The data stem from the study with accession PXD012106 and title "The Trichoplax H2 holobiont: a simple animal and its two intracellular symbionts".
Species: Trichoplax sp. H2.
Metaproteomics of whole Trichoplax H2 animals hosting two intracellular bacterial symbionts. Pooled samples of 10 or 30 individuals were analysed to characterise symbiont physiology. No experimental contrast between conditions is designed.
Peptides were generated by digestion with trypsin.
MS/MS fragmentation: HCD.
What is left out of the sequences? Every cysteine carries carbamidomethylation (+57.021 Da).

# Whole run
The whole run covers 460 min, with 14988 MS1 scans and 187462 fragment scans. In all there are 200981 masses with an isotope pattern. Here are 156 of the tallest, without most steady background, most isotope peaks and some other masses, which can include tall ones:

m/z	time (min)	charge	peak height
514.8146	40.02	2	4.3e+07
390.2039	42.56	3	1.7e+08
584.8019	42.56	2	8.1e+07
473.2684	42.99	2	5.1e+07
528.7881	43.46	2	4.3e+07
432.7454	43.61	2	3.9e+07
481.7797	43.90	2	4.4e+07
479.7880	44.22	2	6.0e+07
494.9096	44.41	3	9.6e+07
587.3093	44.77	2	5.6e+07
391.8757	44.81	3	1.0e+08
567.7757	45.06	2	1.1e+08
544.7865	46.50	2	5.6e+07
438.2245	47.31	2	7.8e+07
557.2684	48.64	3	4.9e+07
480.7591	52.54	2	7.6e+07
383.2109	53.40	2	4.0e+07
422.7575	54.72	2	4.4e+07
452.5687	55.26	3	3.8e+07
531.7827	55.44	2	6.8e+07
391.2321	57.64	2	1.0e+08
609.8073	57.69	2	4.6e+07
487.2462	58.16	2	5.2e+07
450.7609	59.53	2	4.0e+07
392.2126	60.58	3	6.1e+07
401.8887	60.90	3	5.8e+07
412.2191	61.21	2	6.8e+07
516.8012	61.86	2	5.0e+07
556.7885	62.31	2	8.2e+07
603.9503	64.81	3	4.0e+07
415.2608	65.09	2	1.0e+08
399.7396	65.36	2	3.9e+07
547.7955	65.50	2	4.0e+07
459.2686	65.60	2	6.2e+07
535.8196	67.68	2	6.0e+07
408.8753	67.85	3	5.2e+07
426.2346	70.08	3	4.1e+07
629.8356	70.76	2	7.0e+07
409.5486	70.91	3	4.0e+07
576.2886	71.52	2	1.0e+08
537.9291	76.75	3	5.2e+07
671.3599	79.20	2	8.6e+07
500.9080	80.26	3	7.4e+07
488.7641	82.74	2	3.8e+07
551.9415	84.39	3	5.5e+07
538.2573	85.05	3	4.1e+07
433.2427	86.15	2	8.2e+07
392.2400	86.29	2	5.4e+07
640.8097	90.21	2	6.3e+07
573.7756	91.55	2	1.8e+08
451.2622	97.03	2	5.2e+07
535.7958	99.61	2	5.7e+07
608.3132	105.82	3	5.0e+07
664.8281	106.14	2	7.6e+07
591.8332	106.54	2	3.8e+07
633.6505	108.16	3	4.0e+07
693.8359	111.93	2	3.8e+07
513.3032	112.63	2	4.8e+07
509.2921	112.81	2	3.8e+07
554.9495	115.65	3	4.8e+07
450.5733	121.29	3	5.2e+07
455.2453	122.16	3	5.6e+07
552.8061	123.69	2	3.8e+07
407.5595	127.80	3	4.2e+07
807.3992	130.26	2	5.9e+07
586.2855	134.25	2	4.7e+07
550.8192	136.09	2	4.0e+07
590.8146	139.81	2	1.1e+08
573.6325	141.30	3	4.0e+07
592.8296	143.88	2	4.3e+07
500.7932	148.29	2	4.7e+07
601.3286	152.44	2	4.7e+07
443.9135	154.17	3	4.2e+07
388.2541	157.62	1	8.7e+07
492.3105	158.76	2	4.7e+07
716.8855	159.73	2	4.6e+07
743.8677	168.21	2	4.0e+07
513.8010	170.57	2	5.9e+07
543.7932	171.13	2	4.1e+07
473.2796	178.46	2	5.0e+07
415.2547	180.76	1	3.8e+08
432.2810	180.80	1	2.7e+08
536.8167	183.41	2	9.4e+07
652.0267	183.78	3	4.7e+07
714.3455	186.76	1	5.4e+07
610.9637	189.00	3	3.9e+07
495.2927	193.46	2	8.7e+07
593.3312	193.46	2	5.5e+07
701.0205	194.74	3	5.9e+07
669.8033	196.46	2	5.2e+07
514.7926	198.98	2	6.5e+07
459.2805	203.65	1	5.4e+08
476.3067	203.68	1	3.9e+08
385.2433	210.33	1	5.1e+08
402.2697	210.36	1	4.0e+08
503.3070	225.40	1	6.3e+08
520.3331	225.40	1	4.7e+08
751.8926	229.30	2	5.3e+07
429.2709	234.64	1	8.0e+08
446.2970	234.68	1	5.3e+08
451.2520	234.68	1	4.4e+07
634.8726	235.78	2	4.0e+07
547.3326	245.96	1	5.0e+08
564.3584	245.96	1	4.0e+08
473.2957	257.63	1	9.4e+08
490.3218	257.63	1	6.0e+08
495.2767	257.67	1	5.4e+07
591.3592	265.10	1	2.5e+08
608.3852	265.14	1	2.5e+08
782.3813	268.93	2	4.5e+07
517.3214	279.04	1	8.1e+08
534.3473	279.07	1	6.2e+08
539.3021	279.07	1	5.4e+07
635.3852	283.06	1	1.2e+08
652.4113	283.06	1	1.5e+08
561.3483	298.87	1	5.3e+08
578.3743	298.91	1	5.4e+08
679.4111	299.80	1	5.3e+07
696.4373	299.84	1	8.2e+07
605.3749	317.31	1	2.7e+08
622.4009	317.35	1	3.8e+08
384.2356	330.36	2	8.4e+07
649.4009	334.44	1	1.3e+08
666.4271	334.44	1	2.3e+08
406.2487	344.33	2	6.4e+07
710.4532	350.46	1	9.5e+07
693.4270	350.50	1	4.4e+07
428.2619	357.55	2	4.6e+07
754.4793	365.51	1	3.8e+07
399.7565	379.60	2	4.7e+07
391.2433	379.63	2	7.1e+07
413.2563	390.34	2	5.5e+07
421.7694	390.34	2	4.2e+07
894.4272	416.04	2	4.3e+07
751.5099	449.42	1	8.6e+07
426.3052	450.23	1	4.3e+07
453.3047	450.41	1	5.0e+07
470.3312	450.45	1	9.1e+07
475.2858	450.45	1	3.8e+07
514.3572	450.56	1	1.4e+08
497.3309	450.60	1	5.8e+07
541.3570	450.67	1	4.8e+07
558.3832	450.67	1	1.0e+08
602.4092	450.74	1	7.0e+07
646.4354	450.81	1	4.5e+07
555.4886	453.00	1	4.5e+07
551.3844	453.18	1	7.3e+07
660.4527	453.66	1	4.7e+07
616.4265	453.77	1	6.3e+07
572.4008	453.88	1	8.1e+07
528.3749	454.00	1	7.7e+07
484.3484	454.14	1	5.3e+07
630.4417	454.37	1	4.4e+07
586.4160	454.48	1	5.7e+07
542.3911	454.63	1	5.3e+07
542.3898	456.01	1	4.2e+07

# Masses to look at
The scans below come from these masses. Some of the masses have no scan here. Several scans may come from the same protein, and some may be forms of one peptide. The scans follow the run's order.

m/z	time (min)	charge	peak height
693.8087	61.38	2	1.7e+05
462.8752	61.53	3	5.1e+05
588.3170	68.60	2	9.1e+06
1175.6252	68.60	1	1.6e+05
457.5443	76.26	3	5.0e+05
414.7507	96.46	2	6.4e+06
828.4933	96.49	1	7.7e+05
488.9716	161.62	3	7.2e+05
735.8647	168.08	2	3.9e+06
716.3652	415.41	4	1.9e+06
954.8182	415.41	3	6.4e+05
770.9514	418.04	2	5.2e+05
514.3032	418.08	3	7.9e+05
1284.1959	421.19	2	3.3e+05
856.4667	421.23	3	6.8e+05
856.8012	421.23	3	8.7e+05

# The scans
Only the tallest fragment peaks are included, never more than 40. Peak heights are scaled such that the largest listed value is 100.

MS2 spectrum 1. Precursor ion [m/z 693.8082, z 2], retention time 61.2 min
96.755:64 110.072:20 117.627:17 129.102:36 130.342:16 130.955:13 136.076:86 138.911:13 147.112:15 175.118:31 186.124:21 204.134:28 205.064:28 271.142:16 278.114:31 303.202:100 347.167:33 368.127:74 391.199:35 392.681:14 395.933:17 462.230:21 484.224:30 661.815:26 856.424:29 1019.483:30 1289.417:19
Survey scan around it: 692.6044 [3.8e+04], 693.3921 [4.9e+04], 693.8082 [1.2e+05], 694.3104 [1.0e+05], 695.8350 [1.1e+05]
Call: M(+15.99)GYYSTAIHGDR [near certain]
Source protein: RNA helicase (TRIADDRAFT_33552, B3SCV4, Trichoplax adhaerens)
Identified fragments:
Y immonium	136.076
b3	368.127
y3	347.167
y1	175.118
y9	1019.483
y4	484.224
y8	856.424
b2	205.064
H immonium	110.072

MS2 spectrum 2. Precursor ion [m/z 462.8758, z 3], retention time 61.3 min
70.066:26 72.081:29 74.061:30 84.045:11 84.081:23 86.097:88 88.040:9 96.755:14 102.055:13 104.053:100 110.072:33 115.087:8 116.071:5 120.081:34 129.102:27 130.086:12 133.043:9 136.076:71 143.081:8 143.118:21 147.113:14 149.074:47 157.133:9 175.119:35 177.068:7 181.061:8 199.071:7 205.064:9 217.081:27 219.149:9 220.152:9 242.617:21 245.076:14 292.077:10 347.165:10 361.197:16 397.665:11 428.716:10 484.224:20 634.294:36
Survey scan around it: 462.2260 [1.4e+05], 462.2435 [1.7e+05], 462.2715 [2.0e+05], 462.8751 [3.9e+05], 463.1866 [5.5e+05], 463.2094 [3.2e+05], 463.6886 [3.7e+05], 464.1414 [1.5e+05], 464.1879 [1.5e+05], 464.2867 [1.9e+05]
Same neutral mass as scan 1, in a different charge state and at about the same time. The peaks in common include scan 1's b2, y1, y3 and y4.
Call: M(+15.99)GYYSTAIHGDR [very likely]
Source protein: RNA helicase (TRIADDRAFT_33552, B3SCV4, Trichoplax adhaerens)
Identified fragments:
M immonium	104.053
L/I immonium	86.097
Y immonium	136.076
y1	175.119
H immonium	110.072
T immonium	74.061
y4²⁺	242.617
y4	484.224
y3	347.165
y8²⁺	428.716
D immonium	88.040
b2	205.064
a2	177.068

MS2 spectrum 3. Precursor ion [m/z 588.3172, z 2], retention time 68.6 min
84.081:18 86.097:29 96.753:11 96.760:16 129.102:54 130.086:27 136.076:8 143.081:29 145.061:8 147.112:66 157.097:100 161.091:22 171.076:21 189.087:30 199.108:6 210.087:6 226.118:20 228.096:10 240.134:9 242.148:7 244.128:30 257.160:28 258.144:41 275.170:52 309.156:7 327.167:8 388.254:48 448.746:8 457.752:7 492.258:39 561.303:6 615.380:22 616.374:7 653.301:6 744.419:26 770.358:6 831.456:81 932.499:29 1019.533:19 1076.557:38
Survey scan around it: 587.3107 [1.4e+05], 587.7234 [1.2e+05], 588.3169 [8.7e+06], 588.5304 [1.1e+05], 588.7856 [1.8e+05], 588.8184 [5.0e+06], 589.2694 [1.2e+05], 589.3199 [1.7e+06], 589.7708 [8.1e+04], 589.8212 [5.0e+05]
Call: VGSTSENIIQK [near certain]
Source protein: RNA helicase (TRIADDRAFT_33552, B3SCV4, Trichoplax adhaerens)
Identified fragments:
b2	157.097
y7	831.456
y1	147.112
a2	129.102
y2	275.170
y3	388.254
y2-NH3	258.144
y10	1076.557
b3	244.128
int. ST	189.087
L/I immonium	86.097
y8	932.499
y2-H2O	257.160
y1-NH3	130.086
y6	744.419
y5	615.380
int. ST-CO	161.091
int. ST-H2O	171.076
b3-H2O	226.118
y9	1019.533
K-NH3 immonium	84.081
int. GS	145.061
b4-H2O	327.167
int. IQ	242.148
y8-H2O²⁺	457.752
b8-H2O	770.358

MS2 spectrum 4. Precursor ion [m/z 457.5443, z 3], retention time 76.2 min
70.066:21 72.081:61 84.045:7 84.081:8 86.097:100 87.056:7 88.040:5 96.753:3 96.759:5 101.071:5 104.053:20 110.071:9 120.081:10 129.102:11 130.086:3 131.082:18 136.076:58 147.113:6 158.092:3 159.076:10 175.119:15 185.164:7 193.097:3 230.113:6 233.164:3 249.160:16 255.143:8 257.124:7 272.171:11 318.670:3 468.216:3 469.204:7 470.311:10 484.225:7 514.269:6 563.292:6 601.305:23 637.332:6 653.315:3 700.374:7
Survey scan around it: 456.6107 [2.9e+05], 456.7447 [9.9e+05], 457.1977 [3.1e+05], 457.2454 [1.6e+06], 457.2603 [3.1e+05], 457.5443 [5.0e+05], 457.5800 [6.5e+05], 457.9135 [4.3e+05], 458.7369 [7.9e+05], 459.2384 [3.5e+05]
Call: MGYYSTAIHGDR [toss-up]; TCKM(+15.99)RNQSSDK [long shot]
Source protein: RNA helicase (TRIADDRAFT_33552, B3SCV4, Trichoplax adhaerens), if the peptide is right
Identified fragments, taking the likeliest candidate:
L/I immonium	86.097
Y immonium	136.076
M immonium	104.053
y1	175.119
H immonium	110.071
y4	484.225
D immonium	88.040
y1-NH3	158.092

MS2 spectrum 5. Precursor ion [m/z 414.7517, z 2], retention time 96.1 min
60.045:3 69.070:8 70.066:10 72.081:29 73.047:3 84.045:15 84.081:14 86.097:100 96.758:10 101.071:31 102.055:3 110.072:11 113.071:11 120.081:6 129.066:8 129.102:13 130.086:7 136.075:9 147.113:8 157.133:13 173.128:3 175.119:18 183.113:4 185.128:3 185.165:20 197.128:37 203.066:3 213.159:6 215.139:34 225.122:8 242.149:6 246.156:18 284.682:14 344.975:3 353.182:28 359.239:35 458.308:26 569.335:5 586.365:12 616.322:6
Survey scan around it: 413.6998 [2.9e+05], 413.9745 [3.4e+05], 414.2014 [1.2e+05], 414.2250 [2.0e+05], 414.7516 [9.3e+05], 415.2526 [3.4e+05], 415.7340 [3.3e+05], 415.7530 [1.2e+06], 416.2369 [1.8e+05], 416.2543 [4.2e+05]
Call: EIQVLAR [very likely]
Source protein: RNA helicase (TRIADDRAFT_33552, B3SCV4, Trichoplax adhaerens)
Identified fragments:
L/I immonium	86.097
y3	359.239
a2	215.139
Q immonium	101.071
V immonium	72.081
b3-H2O	353.182
y4	458.308
int. VL-CO	185.165
y1	175.119
y2	246.156
E-H2O immonium	84.045
int. LA-CO	157.133
y5	586.365
b2-H2O	225.122
int. IQ	242.149
int. VL	213.159
y5-NH3	569.335
int. LA	185.128
a1	102.055

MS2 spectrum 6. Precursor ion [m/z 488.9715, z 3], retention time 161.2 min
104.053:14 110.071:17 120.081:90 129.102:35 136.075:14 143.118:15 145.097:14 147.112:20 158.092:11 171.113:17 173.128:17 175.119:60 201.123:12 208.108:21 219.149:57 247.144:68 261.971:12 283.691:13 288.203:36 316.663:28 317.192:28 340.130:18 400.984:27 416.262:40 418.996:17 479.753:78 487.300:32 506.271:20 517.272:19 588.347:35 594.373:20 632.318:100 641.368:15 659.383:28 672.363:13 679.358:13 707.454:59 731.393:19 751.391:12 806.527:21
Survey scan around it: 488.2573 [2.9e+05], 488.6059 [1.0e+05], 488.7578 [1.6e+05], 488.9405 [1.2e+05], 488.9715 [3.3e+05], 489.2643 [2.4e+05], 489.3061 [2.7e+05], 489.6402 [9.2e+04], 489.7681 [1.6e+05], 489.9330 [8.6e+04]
Call: AGVRPILVATAVAAR [near certain]
Source protein: RNA helicase (TRIADDRAFT_33552, B3SCV4, Trichoplax adhaerens)
Identified fragments:
y1	175.119
b7	707.454
y4	416.262
y6	588.347
y5	487.300
y3	317.192
y7	659.383
b8	806.527
b6	594.373
y7-H2O	641.368
y1-NH3	158.092

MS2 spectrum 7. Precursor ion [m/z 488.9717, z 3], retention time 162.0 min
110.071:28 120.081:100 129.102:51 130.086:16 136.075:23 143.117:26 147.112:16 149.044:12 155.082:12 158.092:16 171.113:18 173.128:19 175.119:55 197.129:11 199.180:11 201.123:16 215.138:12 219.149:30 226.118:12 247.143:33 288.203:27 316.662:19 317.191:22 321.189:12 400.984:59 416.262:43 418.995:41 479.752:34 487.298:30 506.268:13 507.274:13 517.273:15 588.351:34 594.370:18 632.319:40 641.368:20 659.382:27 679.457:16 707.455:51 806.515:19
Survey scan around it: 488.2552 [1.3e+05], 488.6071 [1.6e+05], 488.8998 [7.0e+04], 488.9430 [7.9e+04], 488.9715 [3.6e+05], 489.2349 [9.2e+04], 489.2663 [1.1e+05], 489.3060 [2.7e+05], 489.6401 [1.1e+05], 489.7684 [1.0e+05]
The same precursor as scan 6. Recurring here: that scan's b7, b8, y1, y3, y4, y5, y6 and y7.
Call: AGVRPILVATAVAAR [near certain]
Source protein: RNA helicase (TRIADDRAFT_33552, B3SCV4, Trichoplax adhaerens)
Identified fragments:
y1	175.119
b7	707.455
y4	416.262
y6	588.351
y5	487.298
y7	659.382
y3	317.191
y7-H2O	641.368
b8	806.515
b6	594.370
a7	679.457
y1-NH3	158.092
y7-H2O²⁺	321.189

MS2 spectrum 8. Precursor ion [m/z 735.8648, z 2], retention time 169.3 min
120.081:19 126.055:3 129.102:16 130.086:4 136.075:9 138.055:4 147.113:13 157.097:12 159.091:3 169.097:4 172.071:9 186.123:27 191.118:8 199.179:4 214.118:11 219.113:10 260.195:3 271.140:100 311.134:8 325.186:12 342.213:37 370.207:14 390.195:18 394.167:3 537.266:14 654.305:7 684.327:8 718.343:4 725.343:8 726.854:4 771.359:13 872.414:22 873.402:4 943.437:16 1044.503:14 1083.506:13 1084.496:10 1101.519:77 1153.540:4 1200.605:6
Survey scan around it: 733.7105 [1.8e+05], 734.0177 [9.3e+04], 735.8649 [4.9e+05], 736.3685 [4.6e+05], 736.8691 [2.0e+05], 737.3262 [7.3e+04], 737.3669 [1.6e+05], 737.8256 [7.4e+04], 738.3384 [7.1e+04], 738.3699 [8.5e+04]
Call: VGNVGTATSFFNEK [near certain]
Source protein: RNA helicase (TRIADDRAFT_33552, B3SCV4, Trichoplax adhaerens)
Identified fragments:
b3	271.140
y10	1101.519
a4	342.213
int. NV-CO	186.123
y7	872.414
F immonium	120.081
y3	390.195
y8	943.437
a2	129.102
y9	1044.503
y4	537.266
b4	370.207
y6	771.359
y1	147.113
y10-H2O	1083.506
b2	157.097
int. NV	214.118
y10-NH3	1084.496
int. GN	172.071
y5	684.327
y11	1200.605
prec-H2O²⁺	726.854
y1-NH3	130.086

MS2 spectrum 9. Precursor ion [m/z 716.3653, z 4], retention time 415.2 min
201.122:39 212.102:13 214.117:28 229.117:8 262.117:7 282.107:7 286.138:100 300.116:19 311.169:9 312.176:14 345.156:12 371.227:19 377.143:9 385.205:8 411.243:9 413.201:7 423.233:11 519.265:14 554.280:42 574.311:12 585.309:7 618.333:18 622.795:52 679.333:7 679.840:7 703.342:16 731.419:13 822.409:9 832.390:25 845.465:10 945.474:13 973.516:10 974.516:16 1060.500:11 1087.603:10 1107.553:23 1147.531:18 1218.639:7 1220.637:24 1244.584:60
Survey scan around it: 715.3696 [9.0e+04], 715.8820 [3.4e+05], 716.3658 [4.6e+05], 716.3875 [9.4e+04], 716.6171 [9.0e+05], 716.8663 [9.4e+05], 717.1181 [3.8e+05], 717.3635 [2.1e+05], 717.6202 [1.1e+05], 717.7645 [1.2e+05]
Call: GLDIPNVAHVINFDLPSDIEEYVHR [very likely]
Source protein: RNA helicase (TRIADDRAFT_33552, B3SCV4, Trichoplax adhaerens)
Identified fragments:
b3	286.138
y10	1244.584
y10²⁺	622.795
int. LD-CO	201.122
int. NV	214.117
y6	832.390
int. PSD	300.116
int. PNVAHV	618.333
y9	1147.531
y5	703.342
y2	312.176
int. PNVAH	519.265
y7	945.474
int. PN	212.102
y4	574.311
y8	1060.500
y3	411.243
int. PNV	311.169
int. NFD	377.143
int. LD	229.117
int. NF	262.117
int. DLPS	413.201
y11²⁺ isotope	679.840
int. PSD-H2O	282.107
y11²⁺	679.333

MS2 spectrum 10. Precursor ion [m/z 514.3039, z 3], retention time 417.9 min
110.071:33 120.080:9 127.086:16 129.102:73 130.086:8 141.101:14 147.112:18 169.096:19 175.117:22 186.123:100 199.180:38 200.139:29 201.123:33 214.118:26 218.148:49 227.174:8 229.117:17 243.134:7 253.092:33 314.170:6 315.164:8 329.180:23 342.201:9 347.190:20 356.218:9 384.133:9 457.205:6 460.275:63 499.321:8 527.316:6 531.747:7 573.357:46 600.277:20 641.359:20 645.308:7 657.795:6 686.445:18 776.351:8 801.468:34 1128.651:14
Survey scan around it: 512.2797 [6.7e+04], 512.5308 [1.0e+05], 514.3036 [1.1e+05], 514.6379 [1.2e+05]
Call: NVAKDLVDLLLEAK [near certain]
Source protein: RNA helicase (TRIADDRAFT_33552, B3SCV4, Trichoplax adhaerens)
Identified fragments:
a2	186.123
y1-H2O	129.102
y4	460.275
y2	218.148
y5	573.357
int. LL-CO	199.180
y7	801.468
y2-NH3	201.123
y2-H2O	200.139
b2	214.118
y3-H2O	329.180
y3	347.190
b6	641.359
y1	147.112
y6	686.445
int. DL	229.117
y10	1128.651
int. DLL	342.201
int. LLE	356.218
int. LL	227.174
int. AKD	315.164
y1-NH3	130.086
int. LE	243.134
int. LEA	314.170

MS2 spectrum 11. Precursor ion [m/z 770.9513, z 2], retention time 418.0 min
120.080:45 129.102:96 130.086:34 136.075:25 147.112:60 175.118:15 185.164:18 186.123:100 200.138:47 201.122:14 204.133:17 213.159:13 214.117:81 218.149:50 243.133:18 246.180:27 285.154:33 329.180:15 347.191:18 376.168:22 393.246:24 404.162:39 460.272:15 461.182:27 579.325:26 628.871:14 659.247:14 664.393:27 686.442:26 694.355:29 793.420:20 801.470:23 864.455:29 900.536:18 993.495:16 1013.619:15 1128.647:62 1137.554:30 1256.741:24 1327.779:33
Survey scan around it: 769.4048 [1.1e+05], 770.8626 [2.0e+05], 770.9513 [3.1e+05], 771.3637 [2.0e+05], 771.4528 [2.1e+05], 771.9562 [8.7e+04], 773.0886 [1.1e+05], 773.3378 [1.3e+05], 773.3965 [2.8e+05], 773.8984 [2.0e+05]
Same neutral mass as scan 10, at another charge and at about the same time. Recurring here: that scan's b2, y1, y2, y3, y4, y6, y7 and y10.
Call: NVAKDLVDLLLEAK [near certain]
Source protein: RNA helicase (TRIADDRAFT_33552, B3SCV4, Trichoplax adhaerens)
Identified fragments:
a2	186.123
y1-H2O	129.102
b2	214.117
y10	1128.647
y1	147.112
y2	218.149
y2-H2O	200.138
y1-NH3	130.086
b3	285.154
y12	1327.779
y12²⁺	664.393
y6	686.442
y11	1256.741
y7	801.470
int. LV-CO	185.164
y3	347.191
y8	900.536
int. LE	243.133
y9	1013.619
y3-H2O	329.180
y4	460.272
y2-NH3	201.122
y11²⁺	628.871
int. LV	213.159

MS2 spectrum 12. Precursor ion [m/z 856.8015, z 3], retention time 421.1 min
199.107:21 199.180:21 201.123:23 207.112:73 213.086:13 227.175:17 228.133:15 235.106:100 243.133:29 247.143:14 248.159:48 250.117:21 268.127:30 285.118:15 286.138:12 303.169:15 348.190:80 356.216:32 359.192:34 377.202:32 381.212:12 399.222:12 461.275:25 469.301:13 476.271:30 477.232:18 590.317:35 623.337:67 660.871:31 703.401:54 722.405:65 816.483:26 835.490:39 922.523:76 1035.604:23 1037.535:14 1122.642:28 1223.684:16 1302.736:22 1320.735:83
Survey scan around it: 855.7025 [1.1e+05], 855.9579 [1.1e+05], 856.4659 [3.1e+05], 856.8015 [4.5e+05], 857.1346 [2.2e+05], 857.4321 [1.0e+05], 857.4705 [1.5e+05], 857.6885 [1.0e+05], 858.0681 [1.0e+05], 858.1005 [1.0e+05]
Call: AYLLELLNSTEPTSLSLVFVETK isolated at M+1 [near certain]
Source protein: RNA helicase (TRIADDRAFT_33552, B3SCV4, Trichoplax adhaerens)
Identified fragments:
b2	235.106
y12	1320.735
b3	348.190
y8	922.523
a2	207.112
y5	623.337
y6	722.405
b6	703.401
y2	248.159
y7	835.490
b5	590.317
y3-H2O	359.192
int. LLE	356.216
y3	377.202
y12²⁺	660.871
y4	476.271
int. PTS-H2O	268.127
int. LE	243.133
y10	1122.642
b7	816.483
b4	461.275
y9	1035.604
int. SL	201.123
y12-H2O	1302.736
int. PT	199.107
int. LL-CO	199.180
int. FVET	477.232
int. LL	227.175
y11	1223.684
int. LN	228.133
y5-H2O²⁺	303.169
int. VF	247.143
int. LLEL	469.301
int. PTSL	399.222
int. PTS	286.138

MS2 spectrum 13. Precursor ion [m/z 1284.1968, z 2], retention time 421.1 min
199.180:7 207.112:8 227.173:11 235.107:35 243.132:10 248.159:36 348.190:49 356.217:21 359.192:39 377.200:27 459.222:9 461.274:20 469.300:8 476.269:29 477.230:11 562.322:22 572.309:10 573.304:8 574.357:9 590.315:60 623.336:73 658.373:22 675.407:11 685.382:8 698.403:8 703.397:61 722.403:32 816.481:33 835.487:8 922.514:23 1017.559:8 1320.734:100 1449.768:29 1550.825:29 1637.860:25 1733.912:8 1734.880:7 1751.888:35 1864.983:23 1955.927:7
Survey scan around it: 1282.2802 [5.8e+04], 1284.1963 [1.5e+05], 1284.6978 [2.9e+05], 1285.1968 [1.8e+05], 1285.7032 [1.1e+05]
Call: AYLLELLNSTEPTSLSLVFVETK [near certain]
Source protein: RNA helicase (TRIADDRAFT_33552, B3SCV4, Trichoplax adhaerens)
Identified fragments:
y12	1320.734
y5	623.336
b6	703.397
b5	590.315
b3	348.190
y3-H2O	359.192
y2	248.159
y16	1751.888
b2	235.107
b7	816.481
y6	722.403
y13	1449.768
y14	1550.825
y4	476.269
y3	377.200
y15	1637.860
y8	922.514
y17	1864.983
a5	562.322
int. LLE	356.217
b4	461.274
int. FVET	477.230
int. LL	227.173
a6	675.407
b5-H2O	572.309
int. LE	243.132
int. LLEL	469.300
y7	835.487
b6-H2O	685.382
b9	1017.559
a2	207.112
y16-NH3	1734.880
int. LL-CO	199.180

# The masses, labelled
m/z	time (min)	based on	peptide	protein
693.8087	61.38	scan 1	M(+15.99)GYYSTAIHGDR	RNA helicase (B3SCV4)
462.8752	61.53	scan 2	M(+15.99)GYYSTAIHGDR	RNA helicase (B3SCV4)
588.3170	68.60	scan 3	VGSTSENIIQK	RNA helicase (B3SCV4)
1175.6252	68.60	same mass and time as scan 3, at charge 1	VGSTSENIIQK	RNA helicase (B3SCV4)
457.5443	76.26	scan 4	MGYYSTAIHGDR (uncertain)	RNA helicase (B3SCV4), if the peptide is right
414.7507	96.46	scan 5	EIQVLAR	RNA helicase (B3SCV4)
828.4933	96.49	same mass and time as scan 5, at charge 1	EIQVLAR	RNA helicase (B3SCV4)
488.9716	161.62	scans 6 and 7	AGVRPILVATAVAAR	RNA helicase (B3SCV4)
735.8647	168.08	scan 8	VGNVGTATSFFNEK	RNA helicase (B3SCV4)
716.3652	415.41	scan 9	GLDIPNVAHVINFDLPSDIEEYVHR	RNA helicase (B3SCV4)
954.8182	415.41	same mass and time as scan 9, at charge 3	GLDIPNVAHVINFDLPSDIEEYVHR	RNA helicase (B3SCV4)
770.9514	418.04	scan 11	NVAKDLVDLLLEAK	RNA helicase (B3SCV4)
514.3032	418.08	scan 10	NVAKDLVDLLLEAK	RNA helicase (B3SCV4)
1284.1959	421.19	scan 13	AYLLELLNSTEPTSLSLVFVETK	RNA helicase (B3SCV4)
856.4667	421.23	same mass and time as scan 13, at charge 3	AYLLELLNSTEPTSLSLVFVETK	RNA helicase (B3SCV4)
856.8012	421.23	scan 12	AYLLELLNSTEPTSLSLVFVETK isolated at M+1	RNA helicase (B3SCV4)

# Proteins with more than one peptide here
- Scans 1, 2, 3, 5, 6, 7, 8, 9, 10, 11, 12 and 13: 8 peptides of RNA helicase (TRIADDRAFT_33552, B3SCV4, Trichoplax adhaerens). These scans cover residues 310-316, 330-340, 351-373, 386-397, 411-450, 457-470 and 473-486 of its 524 residues. Scan 4 may belong here too.